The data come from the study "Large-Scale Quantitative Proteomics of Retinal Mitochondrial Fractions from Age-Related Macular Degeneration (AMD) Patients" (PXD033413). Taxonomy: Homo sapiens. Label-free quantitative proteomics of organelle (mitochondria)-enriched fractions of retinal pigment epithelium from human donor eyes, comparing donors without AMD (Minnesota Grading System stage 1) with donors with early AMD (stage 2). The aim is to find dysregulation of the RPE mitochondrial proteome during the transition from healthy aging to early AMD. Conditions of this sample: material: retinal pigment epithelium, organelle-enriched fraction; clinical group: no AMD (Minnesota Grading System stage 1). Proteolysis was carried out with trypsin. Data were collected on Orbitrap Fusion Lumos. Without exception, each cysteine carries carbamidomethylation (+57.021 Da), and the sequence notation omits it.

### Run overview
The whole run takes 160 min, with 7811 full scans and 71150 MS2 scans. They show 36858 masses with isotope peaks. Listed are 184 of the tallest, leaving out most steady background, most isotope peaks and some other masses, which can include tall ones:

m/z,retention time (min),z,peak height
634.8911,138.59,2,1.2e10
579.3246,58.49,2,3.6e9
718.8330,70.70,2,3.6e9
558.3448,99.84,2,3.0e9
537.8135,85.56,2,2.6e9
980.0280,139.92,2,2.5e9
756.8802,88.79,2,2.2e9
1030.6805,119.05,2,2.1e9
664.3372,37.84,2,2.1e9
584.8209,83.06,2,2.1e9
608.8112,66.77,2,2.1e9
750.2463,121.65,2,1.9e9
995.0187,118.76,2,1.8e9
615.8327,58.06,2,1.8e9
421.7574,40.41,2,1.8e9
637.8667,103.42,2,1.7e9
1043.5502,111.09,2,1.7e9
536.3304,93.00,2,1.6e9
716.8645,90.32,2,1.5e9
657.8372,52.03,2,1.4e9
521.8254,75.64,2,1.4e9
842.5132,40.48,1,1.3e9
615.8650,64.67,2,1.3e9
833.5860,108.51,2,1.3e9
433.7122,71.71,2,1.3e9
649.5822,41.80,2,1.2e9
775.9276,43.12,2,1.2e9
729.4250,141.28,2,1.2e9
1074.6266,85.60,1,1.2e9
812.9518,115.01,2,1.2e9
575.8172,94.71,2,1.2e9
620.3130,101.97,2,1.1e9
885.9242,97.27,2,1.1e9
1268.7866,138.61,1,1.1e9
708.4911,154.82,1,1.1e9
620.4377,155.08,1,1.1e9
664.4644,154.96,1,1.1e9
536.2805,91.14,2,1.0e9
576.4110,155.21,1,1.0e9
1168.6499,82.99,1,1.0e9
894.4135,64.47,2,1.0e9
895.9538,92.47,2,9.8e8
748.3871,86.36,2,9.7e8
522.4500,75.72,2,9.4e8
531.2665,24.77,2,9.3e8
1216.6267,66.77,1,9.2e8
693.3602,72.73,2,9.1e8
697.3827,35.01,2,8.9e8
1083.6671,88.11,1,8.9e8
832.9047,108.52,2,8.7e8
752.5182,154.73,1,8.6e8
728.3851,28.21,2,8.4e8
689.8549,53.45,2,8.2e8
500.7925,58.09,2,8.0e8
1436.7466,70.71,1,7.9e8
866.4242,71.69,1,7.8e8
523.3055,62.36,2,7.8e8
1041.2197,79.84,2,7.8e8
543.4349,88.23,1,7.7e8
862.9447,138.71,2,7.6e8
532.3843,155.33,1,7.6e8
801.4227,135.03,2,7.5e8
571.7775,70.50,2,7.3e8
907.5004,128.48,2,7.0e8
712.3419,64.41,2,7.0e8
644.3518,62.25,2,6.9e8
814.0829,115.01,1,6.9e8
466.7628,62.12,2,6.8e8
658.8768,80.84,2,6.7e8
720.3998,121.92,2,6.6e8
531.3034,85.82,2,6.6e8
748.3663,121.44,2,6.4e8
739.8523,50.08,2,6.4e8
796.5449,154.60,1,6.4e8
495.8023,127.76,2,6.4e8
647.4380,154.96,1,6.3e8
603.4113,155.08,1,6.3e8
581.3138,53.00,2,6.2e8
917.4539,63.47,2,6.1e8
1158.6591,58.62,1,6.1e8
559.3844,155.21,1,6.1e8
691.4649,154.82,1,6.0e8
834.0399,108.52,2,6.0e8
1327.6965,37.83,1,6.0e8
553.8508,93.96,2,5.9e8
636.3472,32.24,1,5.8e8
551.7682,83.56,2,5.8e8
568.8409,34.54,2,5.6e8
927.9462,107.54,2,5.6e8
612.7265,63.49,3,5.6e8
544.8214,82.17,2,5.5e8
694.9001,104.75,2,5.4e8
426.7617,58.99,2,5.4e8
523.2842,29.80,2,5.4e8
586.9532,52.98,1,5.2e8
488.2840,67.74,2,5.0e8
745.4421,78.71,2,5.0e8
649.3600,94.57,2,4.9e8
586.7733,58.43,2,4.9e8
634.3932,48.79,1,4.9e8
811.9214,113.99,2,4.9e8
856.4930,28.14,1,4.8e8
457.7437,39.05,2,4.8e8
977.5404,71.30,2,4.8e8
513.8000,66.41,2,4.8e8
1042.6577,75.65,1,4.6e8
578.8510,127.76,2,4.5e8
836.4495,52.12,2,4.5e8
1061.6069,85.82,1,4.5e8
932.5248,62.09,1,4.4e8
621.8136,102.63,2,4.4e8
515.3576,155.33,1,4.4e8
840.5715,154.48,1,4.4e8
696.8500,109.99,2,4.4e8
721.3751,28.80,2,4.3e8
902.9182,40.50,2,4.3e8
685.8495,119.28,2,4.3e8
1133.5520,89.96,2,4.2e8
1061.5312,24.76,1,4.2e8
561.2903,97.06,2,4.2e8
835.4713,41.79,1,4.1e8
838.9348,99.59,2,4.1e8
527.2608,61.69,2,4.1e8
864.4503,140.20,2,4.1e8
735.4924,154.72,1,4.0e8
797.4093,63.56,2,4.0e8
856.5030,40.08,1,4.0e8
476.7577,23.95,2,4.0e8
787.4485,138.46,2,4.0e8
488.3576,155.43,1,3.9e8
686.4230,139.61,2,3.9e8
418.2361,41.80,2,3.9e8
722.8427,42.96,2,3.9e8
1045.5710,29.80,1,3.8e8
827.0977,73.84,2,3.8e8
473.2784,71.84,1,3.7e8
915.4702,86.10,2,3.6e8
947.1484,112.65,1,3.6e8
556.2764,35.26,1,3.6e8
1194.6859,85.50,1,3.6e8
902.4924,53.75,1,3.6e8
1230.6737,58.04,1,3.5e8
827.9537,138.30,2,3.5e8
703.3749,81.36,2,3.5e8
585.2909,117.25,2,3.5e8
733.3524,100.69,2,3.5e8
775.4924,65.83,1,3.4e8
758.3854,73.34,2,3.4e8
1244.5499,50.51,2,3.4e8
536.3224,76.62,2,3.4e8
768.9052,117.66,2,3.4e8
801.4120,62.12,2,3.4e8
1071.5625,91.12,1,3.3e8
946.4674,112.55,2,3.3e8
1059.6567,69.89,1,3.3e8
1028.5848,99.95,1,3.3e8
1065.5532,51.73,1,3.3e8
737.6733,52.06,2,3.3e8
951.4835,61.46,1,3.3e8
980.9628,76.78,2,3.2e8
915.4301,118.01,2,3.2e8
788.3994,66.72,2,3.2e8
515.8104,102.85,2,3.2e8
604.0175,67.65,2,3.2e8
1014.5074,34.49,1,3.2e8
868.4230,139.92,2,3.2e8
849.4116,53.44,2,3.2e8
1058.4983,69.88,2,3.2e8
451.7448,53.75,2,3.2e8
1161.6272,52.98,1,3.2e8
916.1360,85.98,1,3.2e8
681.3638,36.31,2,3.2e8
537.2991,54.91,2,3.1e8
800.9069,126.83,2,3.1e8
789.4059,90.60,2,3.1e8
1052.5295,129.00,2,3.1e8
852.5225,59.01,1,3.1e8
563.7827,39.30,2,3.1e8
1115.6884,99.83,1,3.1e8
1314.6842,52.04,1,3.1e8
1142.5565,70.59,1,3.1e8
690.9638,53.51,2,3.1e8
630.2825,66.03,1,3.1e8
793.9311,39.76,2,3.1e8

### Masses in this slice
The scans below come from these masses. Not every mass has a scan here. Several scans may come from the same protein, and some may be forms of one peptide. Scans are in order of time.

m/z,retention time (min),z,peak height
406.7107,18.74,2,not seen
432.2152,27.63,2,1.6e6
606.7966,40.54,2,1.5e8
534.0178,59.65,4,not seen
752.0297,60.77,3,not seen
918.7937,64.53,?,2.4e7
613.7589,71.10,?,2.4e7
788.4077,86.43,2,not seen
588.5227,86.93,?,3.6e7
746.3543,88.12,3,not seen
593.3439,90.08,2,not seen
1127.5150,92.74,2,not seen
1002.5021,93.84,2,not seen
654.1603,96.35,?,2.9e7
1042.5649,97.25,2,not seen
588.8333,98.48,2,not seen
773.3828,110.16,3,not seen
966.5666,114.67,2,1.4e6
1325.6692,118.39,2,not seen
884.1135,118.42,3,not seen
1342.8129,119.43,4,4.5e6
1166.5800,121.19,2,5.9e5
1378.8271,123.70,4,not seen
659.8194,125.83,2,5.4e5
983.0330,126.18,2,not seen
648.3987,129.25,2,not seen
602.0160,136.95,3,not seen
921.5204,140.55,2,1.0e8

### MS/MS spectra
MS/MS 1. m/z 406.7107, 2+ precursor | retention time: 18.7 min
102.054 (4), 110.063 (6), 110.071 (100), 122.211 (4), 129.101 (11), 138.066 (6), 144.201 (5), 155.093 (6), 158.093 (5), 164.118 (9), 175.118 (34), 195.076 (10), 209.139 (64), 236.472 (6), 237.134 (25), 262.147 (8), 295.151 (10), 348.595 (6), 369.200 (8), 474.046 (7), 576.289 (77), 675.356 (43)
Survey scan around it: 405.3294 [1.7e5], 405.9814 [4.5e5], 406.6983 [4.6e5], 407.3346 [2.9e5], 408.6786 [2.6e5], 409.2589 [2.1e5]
Matched peaks:
110.071 imm H
576.289 y5
209.139 a2
175.118 y1
237.134 b2
158.093 y1-NH3
Peptide call: VHWASGR
ID confidence: 0.55
Also possible: HVWASGR 0.05; none of these 0.40
Two adjacent residues could be the other way round.

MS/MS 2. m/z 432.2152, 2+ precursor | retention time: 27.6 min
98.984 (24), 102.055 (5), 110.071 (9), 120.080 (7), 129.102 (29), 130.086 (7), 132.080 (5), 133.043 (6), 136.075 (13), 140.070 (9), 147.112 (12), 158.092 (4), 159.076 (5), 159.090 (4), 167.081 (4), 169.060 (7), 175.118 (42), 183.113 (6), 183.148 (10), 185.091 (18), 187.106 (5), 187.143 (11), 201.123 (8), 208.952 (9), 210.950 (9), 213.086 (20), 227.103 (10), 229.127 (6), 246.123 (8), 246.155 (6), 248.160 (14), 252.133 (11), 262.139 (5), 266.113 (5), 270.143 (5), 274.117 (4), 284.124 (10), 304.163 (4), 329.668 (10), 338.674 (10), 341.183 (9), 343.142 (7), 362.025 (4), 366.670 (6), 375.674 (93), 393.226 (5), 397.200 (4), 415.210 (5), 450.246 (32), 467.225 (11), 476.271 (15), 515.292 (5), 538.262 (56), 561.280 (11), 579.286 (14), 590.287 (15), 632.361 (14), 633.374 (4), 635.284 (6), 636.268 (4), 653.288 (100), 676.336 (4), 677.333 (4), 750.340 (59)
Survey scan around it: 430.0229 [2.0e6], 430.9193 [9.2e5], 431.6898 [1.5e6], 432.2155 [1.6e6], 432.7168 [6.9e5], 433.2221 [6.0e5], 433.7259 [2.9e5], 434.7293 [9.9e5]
Matched peaks:
653.288 y5
375.674 y6(2+)
750.340 y6
538.262 y4
175.118 y1
213.086 int PD
185.091 int PD-CO
136.075 imm Y
467.225 y3
284.124 int PDA
183.148 a2
366.670 y6-H2O(2+)
635.284 y5-H2O
102.055 imm E
158.092 y1-NH3
636.268 y5-NH3
304.163 y2
Peptide call: LPDAYER
ID confidence: 0.98

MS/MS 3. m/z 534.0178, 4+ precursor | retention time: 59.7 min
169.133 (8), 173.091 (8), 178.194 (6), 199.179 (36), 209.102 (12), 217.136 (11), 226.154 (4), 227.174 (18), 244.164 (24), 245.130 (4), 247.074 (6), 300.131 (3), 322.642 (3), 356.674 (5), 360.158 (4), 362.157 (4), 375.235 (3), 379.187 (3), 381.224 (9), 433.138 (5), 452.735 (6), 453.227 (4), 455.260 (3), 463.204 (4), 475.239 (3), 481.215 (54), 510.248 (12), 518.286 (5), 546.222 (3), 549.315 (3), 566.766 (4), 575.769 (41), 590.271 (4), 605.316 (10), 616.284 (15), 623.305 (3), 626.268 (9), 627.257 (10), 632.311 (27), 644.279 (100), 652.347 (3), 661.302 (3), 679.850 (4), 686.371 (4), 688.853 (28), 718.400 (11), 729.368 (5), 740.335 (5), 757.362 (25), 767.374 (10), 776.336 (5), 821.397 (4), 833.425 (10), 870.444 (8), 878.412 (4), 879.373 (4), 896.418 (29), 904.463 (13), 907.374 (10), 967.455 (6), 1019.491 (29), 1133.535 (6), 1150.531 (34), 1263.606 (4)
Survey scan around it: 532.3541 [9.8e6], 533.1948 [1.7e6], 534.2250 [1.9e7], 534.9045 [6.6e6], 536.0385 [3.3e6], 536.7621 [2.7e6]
Matched peaks:
644.279 b6
481.215 b5
575.769 y10(2+)
199.179 int II-CO
1150.531 y10
1019.491 y9
688.853 y12(2+)
632.311 y11(2+)
757.362 b7
244.164 y2
227.174 int II
616.284 a6
904.463 y8
510.248 y9(2+)
209.102 b2
217.136 int IM-CO
718.400 y6
833.425 y7
605.316 y5
627.257 b6-NH3
381.224 y3
626.268 b6-H2O
870.444 b8
247.074 int MD
452.735 y8(2+)
729.368 a7
433.138 int MDAD
518.286 y4
740.335 b7-NH3
566.766 y10-H2O(2+)
245.130 int IM
226.154 y2-H2O
463.204 b5-H2O
362.157 int SHH
360.158 int IMD
679.850 y12-H2O(2+)
1263.606 y11
379.187 b7(2+)
475.239 int LSHH
623.305 y11-H2O(2+)
322.642 b6(2+)
Peptide call: HATGNYIIIMDADLSHHPK
ID confidence: 0.99
Probably mixed in: TAEDMNLFK [z=2] - b2 173.091, y5 652.347, y6 767.374, y7 896.418, y8 967.455

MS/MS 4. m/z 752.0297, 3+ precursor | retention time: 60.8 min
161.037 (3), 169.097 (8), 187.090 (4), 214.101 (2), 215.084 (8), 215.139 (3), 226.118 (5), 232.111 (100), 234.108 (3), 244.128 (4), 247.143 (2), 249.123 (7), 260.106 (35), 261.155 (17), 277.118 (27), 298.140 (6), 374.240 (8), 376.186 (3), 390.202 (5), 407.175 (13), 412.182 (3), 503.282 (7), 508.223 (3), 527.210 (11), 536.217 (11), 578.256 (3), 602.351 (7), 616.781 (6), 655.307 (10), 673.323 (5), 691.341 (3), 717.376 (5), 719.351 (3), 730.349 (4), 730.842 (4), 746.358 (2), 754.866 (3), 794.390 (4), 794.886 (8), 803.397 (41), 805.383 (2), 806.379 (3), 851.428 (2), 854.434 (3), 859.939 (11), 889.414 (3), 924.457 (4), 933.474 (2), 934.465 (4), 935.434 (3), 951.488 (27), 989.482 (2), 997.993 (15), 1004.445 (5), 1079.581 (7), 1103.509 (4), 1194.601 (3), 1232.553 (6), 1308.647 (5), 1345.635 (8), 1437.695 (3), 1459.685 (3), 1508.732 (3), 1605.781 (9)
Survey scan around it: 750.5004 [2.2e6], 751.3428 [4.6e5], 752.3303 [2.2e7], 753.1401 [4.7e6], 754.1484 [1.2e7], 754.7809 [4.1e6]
Matched peaks:
232.111 a2
803.397 y14(2+)
260.106 b2
951.488 y8
277.118 int FE
261.155 y2
997.993 y17(2+)
407.175 b3
859.939 y15(2+)
536.217 b4
527.210 int PAEND
655.307 int PAENDK
1605.781 y14
169.097 int PA
374.240 y3
794.886 y14-NH3(2+)
602.351 y5
503.282 y4
249.123 int FE-CO
1079.581 y9
298.140 int PAE
390.202 int FEL
717.376 y6
1308.647 y11
924.457 y16(2+)
934.465 y8-NH3
244.128 y2-NH3
794.390 y14-H2O(2+)
1508.732 y13
854.434 y7
691.341 int PHDVEI
754.866 y13(2+)
376.186 int VFE
1194.601 y10
508.223 a4
412.182 int PAEN
719.351 y12(2+)
1437.695 y12
578.256 int PHDVE
989.482 y17-NH3(2+)
851.428 y15-NH3(2+)
247.143 int VF
746.358 b6
933.474 y8-H2O
Peptide call: CVFELPAENDKPHDVEINK
ID confidence: 0.99

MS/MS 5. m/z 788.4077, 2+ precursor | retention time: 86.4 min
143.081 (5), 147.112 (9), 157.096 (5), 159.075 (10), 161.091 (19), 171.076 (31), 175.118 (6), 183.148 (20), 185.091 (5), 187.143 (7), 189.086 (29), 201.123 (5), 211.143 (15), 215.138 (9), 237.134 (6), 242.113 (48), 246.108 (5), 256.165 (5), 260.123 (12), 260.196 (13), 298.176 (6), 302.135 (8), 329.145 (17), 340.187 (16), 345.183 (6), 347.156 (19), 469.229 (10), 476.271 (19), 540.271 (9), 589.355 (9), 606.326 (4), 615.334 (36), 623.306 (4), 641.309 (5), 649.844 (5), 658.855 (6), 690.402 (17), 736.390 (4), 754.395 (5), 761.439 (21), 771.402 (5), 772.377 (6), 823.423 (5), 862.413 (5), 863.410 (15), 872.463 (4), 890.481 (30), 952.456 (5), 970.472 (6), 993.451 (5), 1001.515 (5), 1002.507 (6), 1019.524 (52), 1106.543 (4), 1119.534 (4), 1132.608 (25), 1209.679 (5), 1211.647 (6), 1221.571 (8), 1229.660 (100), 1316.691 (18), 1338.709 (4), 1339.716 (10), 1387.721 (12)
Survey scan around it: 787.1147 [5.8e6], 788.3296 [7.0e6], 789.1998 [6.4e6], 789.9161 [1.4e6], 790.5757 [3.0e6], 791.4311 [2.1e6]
Matched peaks:
1229.660 y11
1019.524 y9
242.113 b3-H2O
615.334 y11(2+)
171.076 b2-H2O
890.481 y8
189.086 b2
1132.608 y10
761.439 y7
183.148 int PL-CO
347.156 b4
161.091 a2
476.271 y4
1316.691 y12
329.145 b4-H2O
690.402 y6
340.187 int PLE
211.143 int PL
260.196 y2
1387.721 y13
260.123 b3
159.075 int SA
469.229 int PLEE
589.355 y5
147.112 y1
215.138 int TL
302.135 int EAT
187.143 int TL-CO
1002.507 y9-NH3
298.176 int SPL
658.855 y12(2+)
1211.647 y11-H2O
641.309 int PLEEAT
1001.515 y9-H2O
649.844 y12-H2O(2+)
185.091 int SP
201.123 int LS
246.108 int SAS
157.096 int SP-CO
872.463 y8-H2O
606.326 y11-H2O(2+)
Peptide call: TSASPLEEATLSELK
ID confidence: 0.99

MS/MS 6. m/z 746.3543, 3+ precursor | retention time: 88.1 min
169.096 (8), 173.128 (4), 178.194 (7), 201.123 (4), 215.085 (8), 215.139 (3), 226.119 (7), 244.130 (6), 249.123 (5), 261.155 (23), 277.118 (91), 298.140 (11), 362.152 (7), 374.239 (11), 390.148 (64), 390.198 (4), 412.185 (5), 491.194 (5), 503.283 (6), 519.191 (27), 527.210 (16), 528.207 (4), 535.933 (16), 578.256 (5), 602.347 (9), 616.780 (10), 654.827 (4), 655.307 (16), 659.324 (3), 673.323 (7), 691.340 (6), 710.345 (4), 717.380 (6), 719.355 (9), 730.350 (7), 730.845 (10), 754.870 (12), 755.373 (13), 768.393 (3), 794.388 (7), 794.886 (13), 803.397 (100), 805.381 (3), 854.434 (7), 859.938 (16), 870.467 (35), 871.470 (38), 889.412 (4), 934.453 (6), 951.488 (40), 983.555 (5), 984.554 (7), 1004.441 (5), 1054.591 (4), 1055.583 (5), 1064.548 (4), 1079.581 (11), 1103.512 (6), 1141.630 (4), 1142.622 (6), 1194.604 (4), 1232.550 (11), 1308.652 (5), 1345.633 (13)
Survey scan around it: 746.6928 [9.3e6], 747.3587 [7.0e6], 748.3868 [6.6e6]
Matched peaks: nothing assigned
Peptide call: none found

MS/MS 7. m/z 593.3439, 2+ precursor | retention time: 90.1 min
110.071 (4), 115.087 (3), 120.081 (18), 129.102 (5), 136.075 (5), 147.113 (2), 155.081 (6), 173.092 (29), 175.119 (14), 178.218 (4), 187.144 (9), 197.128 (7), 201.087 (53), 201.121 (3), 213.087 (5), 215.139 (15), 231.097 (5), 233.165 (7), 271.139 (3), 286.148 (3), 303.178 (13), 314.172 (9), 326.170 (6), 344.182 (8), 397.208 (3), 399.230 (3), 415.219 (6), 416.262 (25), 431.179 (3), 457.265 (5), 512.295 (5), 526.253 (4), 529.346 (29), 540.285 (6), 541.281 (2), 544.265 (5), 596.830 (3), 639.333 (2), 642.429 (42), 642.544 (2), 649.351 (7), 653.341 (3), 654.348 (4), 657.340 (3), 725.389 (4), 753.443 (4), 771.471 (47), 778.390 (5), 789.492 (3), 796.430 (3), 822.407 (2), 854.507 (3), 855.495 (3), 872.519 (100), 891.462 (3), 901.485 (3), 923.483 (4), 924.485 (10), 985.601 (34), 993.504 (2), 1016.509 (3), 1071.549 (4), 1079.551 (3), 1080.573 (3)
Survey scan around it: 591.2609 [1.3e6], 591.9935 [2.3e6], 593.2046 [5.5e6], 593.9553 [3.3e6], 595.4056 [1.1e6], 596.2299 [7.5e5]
Matched peaks:
872.519 y7
201.087 b2
771.471 y6
642.429 y5
985.601 y8
529.346 y4
173.092 a2
416.262 y3
215.139 int IT
175.119 y1
303.178 y2
314.172 b3
187.144 int IT-CO
344.182 int EIT
197.128 int IT-H2O
326.170 int EIT-H2O
415.219 b4
544.265 b5
231.097 int TE
213.087 int TE-H2O
457.265 int ITEL
526.253 b5-H2O
854.507 y7-H2O
657.340 b6
855.495 y7-NH3
286.148 y2-NH3
397.208 b4-H2O
639.333 b6-H2O
Peptide call: AEITELILQR
ID confidence: 0.99

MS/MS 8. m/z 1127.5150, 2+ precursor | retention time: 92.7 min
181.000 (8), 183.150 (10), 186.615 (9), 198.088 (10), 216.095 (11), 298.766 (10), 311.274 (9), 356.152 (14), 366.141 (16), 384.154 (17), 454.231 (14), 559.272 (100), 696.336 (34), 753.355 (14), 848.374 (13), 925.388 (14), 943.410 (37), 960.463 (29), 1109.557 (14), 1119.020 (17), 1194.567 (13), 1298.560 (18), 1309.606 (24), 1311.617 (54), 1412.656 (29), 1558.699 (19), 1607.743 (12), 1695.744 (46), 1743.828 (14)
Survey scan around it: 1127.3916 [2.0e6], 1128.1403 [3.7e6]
Matched peaks:
1311.617 y11
943.410 b9
1119.020 precursor-NH3(2+)
1109.557 b11-H2O
Peptide call: GSGTQLFDHIAECLANFMDK
ID confidence: 0.60
Also possible: none of these 0.40

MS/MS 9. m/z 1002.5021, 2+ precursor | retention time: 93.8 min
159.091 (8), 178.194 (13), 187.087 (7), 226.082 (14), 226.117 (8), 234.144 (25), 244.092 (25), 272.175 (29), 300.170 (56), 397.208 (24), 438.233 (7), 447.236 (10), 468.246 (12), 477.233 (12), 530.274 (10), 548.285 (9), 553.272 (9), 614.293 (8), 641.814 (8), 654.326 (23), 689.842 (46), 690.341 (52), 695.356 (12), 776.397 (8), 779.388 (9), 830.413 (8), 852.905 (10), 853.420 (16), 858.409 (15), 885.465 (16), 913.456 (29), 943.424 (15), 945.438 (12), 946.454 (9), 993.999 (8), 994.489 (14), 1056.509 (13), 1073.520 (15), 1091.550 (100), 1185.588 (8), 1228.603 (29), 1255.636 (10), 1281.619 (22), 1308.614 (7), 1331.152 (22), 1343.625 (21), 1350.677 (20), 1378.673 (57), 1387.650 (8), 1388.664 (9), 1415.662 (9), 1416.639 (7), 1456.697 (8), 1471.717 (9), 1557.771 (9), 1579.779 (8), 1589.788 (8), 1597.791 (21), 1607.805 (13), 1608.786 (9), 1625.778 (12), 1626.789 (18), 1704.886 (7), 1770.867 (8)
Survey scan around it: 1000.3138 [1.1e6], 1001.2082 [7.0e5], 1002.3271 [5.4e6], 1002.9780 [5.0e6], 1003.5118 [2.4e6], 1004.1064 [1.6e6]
Matched peaks:
1091.550 y9
300.170 b2
1228.603 y10
272.175 a2
913.456 b7
234.144 y2
397.208 y3
654.326 y5
1343.625 y11
1350.677 b11
885.465 a7
994.489 y8
1607.805 b13
468.246 y4
477.233 int FTLD
530.274 b4-H2O
447.236 b3
1557.771 y13
548.285 b4
779.388 y13(2+)
776.397 b6
1589.788 b13-H2O
993.999 precursor-NH3(2+)
1770.867 b14
159.091 imm W
438.233 int PPKD
Peptide call: LWFTLDHPPKDWAYSK
ID confidence: 0.99
Probably mixed in: ENVPENSRPATGYPLPPQIFNESQYR [z=3] - b2 244.092, y4 553.272, y7 943.424, y8 1056.509, y10 1281.619, y11 1378.673, b13 1415.662

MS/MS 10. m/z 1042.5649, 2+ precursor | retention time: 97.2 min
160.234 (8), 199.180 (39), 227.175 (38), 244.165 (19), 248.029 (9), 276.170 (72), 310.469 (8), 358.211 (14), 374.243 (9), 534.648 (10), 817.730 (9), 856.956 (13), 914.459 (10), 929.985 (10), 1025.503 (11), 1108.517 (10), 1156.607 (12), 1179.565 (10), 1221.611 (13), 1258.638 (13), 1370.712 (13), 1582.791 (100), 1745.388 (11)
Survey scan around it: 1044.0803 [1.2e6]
Matched peaks:
1582.791 y14
276.170 int FK
199.180 a2
227.175 b2
244.165 y2
358.211 y3
1370.712 y12
914.459 y8
374.243 b3
Peptide call: LIFKPDLTLEEVQAENPK
ID confidence: 0.90

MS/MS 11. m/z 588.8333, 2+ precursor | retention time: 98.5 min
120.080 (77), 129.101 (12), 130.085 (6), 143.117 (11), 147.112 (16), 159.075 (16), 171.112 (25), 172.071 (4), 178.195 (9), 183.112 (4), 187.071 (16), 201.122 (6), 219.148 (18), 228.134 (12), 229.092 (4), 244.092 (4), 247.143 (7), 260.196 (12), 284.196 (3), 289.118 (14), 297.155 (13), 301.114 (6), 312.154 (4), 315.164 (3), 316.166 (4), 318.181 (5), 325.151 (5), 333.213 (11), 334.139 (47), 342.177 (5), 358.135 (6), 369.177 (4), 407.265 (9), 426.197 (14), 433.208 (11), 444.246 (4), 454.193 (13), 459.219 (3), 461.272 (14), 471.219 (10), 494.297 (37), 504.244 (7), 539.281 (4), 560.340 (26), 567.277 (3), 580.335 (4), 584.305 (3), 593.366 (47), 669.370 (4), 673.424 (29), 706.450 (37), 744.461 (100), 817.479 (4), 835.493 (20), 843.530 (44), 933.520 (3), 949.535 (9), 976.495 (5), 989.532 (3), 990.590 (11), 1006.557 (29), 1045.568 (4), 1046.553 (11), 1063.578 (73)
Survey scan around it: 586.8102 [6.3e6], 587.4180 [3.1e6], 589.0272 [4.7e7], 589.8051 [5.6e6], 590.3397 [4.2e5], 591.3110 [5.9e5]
Matched peaks:
120.080 imm F
1063.578 y10
593.366 y5
494.297 y4
706.450 y6
1006.557 y9
171.112 b2
835.493 y7
147.112 y1
454.193 b5-NH3
228.134 b3
260.196 y2
129.101 y1-H2O
143.117 a2
1046.553 y10-NH3
471.219 b5
407.265 y3
949.535 y8
130.085 y1-NH3
358.135 int GGNE
301.114 int GNE
325.151 b4-NH3
342.177 b4
172.071 int GN
229.092 int GGN
1045.568 y10-H2O
244.092 int NE
817.479 y7-H2O
584.305 b6
989.532 y9-NH3
567.277 b6-NH3
Peptide call: LGGNEIVSFLK
ID confidence: 0.99

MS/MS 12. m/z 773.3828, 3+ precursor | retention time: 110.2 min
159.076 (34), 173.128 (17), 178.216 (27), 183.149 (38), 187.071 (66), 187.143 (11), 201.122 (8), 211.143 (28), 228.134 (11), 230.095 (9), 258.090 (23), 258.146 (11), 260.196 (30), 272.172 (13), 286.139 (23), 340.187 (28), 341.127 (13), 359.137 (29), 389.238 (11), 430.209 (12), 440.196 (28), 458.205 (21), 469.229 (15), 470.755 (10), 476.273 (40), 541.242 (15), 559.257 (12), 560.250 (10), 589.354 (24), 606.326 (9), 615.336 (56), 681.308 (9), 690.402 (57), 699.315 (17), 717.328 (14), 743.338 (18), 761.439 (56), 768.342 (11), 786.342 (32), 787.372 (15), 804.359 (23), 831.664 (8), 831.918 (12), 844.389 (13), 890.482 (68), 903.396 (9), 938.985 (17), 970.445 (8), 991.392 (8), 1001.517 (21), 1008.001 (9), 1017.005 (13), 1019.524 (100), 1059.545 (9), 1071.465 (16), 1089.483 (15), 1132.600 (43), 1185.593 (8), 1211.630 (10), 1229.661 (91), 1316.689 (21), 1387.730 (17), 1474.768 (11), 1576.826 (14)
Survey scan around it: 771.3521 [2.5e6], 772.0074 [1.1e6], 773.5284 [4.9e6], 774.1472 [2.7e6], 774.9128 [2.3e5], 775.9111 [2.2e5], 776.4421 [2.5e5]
Relative to scan 5, this peptide measures about 742.33 Da heavier. Shared peaks include scan 5's y7, y8, y9, y10, y11, y11(2+), y12 and y13. Shifted by that mass: scan 5's b4 to 1089.483 (b11 here).
Matched peaks:
1019.524 y9
1229.661 y11
890.482 y8
187.071 b2
690.402 y6
761.439 y7
615.336 y11(2+)
1132.600 y10
476.273 y4
183.149 int PL-CO
159.076 a2
260.196 y2
359.137 int PCT
211.143 int PL
340.187 int PLE
589.354 y5
258.090 int PC
286.139 b3
1316.689 y12
1001.517 y9-H2O
458.205 int VPCT
743.338 b7
173.128 int TV-CO
1387.730 y13
1071.465 b11-H2O
1089.483 b11
469.229 int PLEE
341.127 int PCT-H2O
1017.005 y19(2+)
844.389 b8
559.257 int PCTVT
258.146 a3
389.238 y3
1474.768 y14
1008.001 y19-H2O(2+)
606.326 y11-H2O(2+)
230.095 int PC-CO
201.122 int TV
Peptide call: GEVPCTVTSASPLEEATLSELK
ID confidence: 0.99

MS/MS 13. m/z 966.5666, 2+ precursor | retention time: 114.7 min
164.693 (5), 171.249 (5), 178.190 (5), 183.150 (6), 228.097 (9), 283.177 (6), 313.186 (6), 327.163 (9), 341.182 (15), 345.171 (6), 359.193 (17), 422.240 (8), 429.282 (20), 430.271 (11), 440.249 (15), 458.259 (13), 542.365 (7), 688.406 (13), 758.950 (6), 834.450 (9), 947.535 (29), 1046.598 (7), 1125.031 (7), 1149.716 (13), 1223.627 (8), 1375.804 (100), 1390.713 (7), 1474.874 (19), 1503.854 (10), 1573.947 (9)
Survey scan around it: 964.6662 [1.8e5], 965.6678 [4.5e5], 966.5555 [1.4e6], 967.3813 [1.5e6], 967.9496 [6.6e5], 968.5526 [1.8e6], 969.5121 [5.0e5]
Matched peaks:
1375.804 y12
429.282 y4
1474.874 y13
359.193 b4
440.249 b5-H2O
341.182 b4-H2O
688.406 y12(2+)
458.259 b5
1149.716 y10
1503.854 b14
228.097 b3-H2O
1573.947 y14
542.365 y5
283.177 int PGK
Peptide call: GTSIVVPEPLHFLLPGKK
ID confidence: 0.90

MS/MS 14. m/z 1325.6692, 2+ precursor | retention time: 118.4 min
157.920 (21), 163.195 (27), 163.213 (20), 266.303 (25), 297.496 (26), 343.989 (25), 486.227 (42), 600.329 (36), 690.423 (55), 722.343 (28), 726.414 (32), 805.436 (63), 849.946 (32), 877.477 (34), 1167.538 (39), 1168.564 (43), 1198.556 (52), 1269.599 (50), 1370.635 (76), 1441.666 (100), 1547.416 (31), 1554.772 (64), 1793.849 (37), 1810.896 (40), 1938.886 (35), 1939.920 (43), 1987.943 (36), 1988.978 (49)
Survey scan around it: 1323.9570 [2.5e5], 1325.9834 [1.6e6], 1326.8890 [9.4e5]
Matched peaks:
1441.666 y13
1370.635 y12
1554.772 y14
805.436 y7
690.423 y6
1198.556 y10
1269.599 y11
486.227 b4
1810.896 y16
1793.849 y16-NH3
Peptide call: TQQQLLQQQLATAYDDDTTSLLR
ID confidence: 0.90

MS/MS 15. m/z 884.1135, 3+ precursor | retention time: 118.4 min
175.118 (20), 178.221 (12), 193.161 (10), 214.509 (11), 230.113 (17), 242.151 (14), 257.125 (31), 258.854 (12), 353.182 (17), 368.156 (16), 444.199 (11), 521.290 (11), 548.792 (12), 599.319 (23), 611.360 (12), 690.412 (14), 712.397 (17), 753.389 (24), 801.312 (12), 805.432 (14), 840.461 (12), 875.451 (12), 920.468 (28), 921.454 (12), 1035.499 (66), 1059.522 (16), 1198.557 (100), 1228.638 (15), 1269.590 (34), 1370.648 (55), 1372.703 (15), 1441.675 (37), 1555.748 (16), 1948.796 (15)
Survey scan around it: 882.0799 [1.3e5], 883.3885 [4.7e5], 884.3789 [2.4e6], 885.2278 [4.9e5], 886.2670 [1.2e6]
The same neutral mass as scan 14, in a different charge state and at about the same time. Recurring here: that scan's y6, y7, y10, y11, y12 and y13.
Matched peaks:
1198.557 y10
1035.499 y9
1370.648 y12
1441.675 y13
1269.590 y11
257.125 int QQ
920.468 y8
599.319 b5
175.118 y1
230.113 b2
712.397 b6
690.412 y6
805.432 y7
242.151 int QL
840.461 b7
Peptide call: TQQQLLQQQLATAYDDDTTSLLR
ID confidence: 0.99

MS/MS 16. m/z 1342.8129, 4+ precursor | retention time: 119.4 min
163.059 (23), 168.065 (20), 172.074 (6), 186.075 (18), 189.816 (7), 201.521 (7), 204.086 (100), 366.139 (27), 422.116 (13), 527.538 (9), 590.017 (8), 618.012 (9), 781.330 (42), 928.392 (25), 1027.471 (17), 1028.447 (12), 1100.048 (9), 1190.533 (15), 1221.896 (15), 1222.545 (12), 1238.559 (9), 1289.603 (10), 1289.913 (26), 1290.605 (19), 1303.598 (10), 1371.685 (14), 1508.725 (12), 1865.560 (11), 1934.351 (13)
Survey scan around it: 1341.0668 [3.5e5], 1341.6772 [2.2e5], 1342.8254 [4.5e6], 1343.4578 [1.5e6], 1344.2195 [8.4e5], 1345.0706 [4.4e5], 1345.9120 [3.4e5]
Matched peaks:
204.086 HexNAc oxonium
781.330 y6
366.139 HexHexNAc oxonium
928.392 y7
168.065 HexNAc-2H2O oxonium
186.075 HexNAc-H2O oxonium
1027.471 y8
1190.533 y9
1221.896 Y0(3+)
1371.685 y23(2+)
422.116 b3
1303.598 y10
1289.603 Y1(3+)
1100.048 y18(2+)
Peptide call: CNM[Oxidation]IN[Glycan:HexNAc2Hex8]GTDGDSFHPLITKDEVLYVFPSDFCR at M+2
ID confidence: 0.90

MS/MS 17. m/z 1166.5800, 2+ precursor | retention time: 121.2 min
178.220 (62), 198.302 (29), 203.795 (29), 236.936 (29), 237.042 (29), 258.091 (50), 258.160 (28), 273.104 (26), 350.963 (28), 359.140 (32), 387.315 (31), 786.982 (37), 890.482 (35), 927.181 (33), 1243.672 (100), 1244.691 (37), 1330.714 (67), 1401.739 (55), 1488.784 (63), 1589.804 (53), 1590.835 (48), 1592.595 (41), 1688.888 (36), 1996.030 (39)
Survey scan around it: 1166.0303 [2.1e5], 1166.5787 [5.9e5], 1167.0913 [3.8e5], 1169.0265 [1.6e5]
Matched peaks:
1243.672 y11
1330.714 y12
1488.784 y14
1401.739 y13
1589.804 y15
258.091 int PC
1688.888 y16
890.482 y8
Peptide call: GEVPCTVTSASPLE[Methyl]EATLSELK
ID confidence: 0.35
Also possible: none of these 0.65

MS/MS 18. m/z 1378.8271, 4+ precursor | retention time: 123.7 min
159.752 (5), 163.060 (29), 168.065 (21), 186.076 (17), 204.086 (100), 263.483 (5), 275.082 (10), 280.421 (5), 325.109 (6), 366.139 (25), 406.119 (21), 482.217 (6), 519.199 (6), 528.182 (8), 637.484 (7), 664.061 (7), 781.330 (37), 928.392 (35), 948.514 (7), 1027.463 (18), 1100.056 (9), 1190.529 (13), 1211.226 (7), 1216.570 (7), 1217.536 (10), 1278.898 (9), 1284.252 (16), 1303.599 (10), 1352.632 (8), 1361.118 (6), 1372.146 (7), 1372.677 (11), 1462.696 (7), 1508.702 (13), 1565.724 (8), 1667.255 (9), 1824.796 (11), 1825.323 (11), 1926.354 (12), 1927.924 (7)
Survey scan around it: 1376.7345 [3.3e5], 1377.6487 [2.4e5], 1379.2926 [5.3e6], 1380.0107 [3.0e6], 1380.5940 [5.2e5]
Matched peaks:
204.086 HexNAc oxonium
781.330 y6
928.392 y7
366.139 HexHexNAc oxonium
406.119 b3
168.065 HexNAc-2H2O oxonium
1027.463 y8
186.076 HexNAc-H2O oxonium
1284.252 Y1(3+)
1190.529 y9
1303.599 y10
275.082 b2
1100.056 y18(2+)
528.182 Hex2HexNAc oxonium
1216.570 Y0(3+)
482.217 y3
519.199 b4
Peptide call: CNMIN[Glycan:HexNAc2Hex9]GTDGDSFHPLITKDEVLYVFPSDFCR
ID confidence: 0.90

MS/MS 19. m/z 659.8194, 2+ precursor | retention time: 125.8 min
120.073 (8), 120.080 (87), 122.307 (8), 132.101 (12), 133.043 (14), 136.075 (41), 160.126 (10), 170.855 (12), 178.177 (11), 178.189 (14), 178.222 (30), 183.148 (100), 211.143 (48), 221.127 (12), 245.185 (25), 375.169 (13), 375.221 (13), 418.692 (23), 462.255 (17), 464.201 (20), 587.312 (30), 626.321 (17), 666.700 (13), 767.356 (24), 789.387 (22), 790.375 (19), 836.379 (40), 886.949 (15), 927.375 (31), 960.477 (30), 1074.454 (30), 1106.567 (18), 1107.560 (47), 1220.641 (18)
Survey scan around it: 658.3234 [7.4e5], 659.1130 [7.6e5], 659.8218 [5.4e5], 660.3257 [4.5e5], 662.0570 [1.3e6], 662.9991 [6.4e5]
Matched peaks:
120.080 imm F
1074.454 b9
245.185 y2
767.356 b7
133.043 imm C(cam)
132.101 y1
Peptide call: VPEDPTQCFLL
ID confidence: 0.85
Also possible: none of these 0.15

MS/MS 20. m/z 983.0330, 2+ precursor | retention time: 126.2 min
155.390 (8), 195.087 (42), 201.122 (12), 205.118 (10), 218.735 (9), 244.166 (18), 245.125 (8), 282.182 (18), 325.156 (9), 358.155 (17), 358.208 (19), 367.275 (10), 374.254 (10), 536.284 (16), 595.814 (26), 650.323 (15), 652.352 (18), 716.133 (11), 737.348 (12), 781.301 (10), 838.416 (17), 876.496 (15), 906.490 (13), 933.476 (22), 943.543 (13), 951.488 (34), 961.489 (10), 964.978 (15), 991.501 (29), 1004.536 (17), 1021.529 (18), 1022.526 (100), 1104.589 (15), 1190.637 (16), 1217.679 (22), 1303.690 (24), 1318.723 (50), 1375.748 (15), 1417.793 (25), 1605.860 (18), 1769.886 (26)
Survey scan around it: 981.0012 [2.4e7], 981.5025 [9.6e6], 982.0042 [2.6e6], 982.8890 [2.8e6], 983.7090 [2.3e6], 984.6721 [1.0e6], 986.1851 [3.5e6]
Matched peaks:
1022.526 b10
951.488 b9
595.814 b12(2+)
1303.690 b13
933.476 b9-H2O
282.182 int IAP
652.352 b13(2+)
838.416 b8
536.284 b5
1190.637 b12
650.323 b6
943.543 y10
201.122 int IS
737.348 b7
205.118 y2
Peptide call: AVDHINSTIAPALISSGLSV
ID confidence: 0.90

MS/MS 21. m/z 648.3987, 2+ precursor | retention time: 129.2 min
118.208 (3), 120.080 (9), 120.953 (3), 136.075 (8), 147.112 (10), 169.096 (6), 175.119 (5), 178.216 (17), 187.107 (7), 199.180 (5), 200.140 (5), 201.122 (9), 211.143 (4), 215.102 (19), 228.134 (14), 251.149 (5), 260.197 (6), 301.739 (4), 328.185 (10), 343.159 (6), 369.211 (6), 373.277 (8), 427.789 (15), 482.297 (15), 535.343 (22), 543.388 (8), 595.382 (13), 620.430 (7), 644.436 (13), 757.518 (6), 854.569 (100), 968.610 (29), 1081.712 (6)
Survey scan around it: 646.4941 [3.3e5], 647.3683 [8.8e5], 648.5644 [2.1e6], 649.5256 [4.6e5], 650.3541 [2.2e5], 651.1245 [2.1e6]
Matched peaks:
854.569 y8
968.610 y9
215.102 b2
427.789 y8(2+)
482.297 int PLTGI
228.134 int IN
595.382 int PLTGII
644.436 y6
328.185 b3
147.112 y1
543.388 y5
373.277 y3
187.107 a2
260.197 y2
757.518 y7
369.211 int PLTG
343.159 int DIN
200.140 int IN-CO
211.143 int PL
Peptide call: VDINPLTGIILK
ID confidence: 0.99

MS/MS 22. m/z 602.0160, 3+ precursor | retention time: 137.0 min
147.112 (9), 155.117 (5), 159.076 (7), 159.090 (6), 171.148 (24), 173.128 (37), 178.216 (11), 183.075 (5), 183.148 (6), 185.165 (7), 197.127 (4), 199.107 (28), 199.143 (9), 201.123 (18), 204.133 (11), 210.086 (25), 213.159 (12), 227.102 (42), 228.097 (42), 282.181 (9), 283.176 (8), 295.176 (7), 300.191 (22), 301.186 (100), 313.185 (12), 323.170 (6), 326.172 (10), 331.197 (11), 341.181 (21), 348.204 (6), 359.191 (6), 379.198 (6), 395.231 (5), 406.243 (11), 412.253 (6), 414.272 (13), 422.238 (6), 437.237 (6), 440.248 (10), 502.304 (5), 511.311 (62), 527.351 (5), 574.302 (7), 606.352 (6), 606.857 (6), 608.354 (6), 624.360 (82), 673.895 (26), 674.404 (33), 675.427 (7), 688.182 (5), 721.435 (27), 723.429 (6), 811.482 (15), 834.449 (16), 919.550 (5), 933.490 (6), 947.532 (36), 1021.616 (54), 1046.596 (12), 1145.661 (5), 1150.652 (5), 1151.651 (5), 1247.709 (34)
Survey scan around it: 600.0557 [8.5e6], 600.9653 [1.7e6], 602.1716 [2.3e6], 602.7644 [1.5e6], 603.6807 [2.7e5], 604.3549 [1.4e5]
Against scan 13, this peptide measures about 128.09 Da lighter. Recurring here: that scan's b4. Moved by the same mass, divided by the ion's charge: scan 13's y4 to 301.186 (y3 here), y5 to 414.272 (y4 here), y10 to 1021.616 (y9 here), y12 to 1247.709 (y11 here), y12(2+) to 624.360 (y11(2+) here).
Matched peaks:
301.186 y3
624.360 y11(2+)
511.311 y9(2+)
1021.616 y9
228.097 b3-H2O
227.102 int PE
173.128 int SI-CO
1247.709 y11
199.107 int PE-CO
721.435 int PLHFLL
673.895 y12(2+)
171.148 int VV-CO
300.191 int SIV
341.181 b4-H2O
201.123 int SI
811.482 y7
414.272 y4
213.159 int IV
406.243 y7(2+)
331.197 a4
204.133 y2
326.172 int VPE
440.248 b5-H2O
199.143 int VV
147.112 y1
282.181 int SIV-H2O
283.176 y3-H2O
185.165 int IV-CO
159.076 b2
437.237 int PEPL
348.204 int PLH
359.191 b4
723.429 y13(2+)
608.354 int PLHFL
527.351 y5
1151.651 y10 M+1
1150.652 y10
197.127 int VP
Peptide call: GTSIVVPEPLHFLLPGK
ID confidence: 0.99

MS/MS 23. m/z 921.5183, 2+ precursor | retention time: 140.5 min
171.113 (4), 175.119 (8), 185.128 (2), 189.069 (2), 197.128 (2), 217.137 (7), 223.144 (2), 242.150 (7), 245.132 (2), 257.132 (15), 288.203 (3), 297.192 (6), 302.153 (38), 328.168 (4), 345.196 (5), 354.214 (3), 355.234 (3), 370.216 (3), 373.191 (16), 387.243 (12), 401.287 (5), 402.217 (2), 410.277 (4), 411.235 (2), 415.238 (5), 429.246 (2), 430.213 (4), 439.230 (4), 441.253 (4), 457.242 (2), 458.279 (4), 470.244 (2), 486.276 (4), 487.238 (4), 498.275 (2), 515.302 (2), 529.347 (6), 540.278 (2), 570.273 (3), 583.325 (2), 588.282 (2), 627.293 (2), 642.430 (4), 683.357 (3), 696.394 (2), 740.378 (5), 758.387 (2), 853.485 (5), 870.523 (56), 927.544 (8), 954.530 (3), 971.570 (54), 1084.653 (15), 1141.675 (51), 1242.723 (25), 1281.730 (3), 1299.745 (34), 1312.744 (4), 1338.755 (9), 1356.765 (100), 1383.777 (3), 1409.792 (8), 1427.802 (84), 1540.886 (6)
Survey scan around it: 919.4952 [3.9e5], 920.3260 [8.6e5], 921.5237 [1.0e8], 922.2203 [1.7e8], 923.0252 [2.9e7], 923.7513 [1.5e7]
Matched peaks:
1356.765 y13
1427.802 y14
870.523 y7
971.570 y8
1141.675 y10
302.153 b3
1299.745 y12
1242.723 y11
373.191 int MLQ
1084.653 y9
387.243 a4
1338.755 y13-H2O
175.119 y1
1409.792 y14-H2O
242.150 int LQ
217.137 int MI-CO
1540.886 y15
529.347 y4
401.287 y3
740.378 b9-H2O
415.238 b4
486.276 b5
458.279 a5
642.430 y5
171.113 b2
683.357 b8-H2O
288.203 y2
355.234 int LQL
1281.730 y12-H2O
583.325 int PMLQL
185.128 int IA
758.387 b9
470.244 int PMLQ
189.069 int GM
245.132 int MI
Peptide call: LGMIAGGTGITPMLQLIR
ID confidence: 0.99

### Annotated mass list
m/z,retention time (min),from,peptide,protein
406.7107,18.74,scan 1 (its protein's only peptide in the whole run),VHWASGR (uncertain),"PPP1R14D, if the peptide is right (rests on one peptide)"
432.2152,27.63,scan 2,LPDAYER,G6PD
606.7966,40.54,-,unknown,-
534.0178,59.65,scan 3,HATGNYIIIMDADLSHHPK,DPM1
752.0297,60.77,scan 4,CVFELPAENDKPHDVEINK,VAPB
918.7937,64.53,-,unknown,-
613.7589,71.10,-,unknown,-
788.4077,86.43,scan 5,TSASPLEEATLSELK,ATP5PO
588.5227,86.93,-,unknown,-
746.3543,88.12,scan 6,unknown,-
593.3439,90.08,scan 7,AEITELILQR,TMPPE
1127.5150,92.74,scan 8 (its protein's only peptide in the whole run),GSGTQLFDHIAECLANFMDK (uncertain),"HK2, if the peptide is right (rests on one peptide)"
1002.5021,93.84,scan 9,LWFTLDHPPKDWAYSK,CYB5R1
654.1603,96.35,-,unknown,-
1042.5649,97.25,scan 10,LIFKPDLTLEEVQAENPK,B4GALT4
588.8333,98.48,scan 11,LGGNEIVSFLK,DPM1
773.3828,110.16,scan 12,GEVPCTVTSASPLEEATLSELK,ATP5PO
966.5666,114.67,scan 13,GTSIVVPEPLHFLLPGKK,UFSP2
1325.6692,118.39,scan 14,TQQQLLQQQLATAYDDDTTSLLR,SSX2IP
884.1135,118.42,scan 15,TQQQLLQQQLATAYDDDTTSLLR,SSX2IP
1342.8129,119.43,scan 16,CNM[Oxidation]IN[Glycan:HexNAc2Hex8]GTDGDSFHPLITKDEVLYVFPSDFCR at M+2,SCARB2
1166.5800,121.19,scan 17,GEVPCTVTSASPLE[Methyl]EATLSELK (only a guess),"ATP5PO, if the peptide is right"
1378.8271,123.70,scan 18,CNMIN[Glycan:HexNAc2Hex9]GTDGDSFHPLITKDEVLYVFPSDFCR,SCARB2
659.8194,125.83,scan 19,VPEDPTQCFLL,CYB5R1
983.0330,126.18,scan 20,AVDHINSTIAPALISSGLSV,ENO2
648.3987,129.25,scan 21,VDINPLTGIILK,SCARB2
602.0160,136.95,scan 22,GTSIVVPEPLHFLLPGK,UFSP2
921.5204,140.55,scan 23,LGMIAGGTGITPMLQLIR,CYB5R1 (or a close relative)

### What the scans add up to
- Scans 3 and 11: 2 peptides of Dolichol-phosphate mannosyltransferase subunit 1 (DPM1, O60762). These scans cover residues 108-126 and 241-251 of its 260 residues.
- Scans 5 and 12: 2 peptides of ATP synthase peripheral stalk subunit OSCP, mitochondrial (ATP5PO, P48047). These scans cover residues 137-158 of its 213 residues. Scan 17 may belong here too.
- Scans 9, 19 and 23: 3 peptides of NADH-cytochrome b5 reductase 1 (CYB5R1, Q9UHQ9). These scans cover residues 179-196, 201-211 and 239-254 of its 305 residues. 1 of the peptides could also come from a close relative.
- Scans 13 and 22: 2 peptides of Ufm1-specific protease 2 (UFSP2, Q9NUQ7). These scans cover residues 190-207 of its 469 residues.
- Scans 16, 18 and 21: 2 peptides of Lysosome membrane protein 2 (SCARB2, Q14108). These scans cover residues 245-275 and 367-378 of its 478 residues.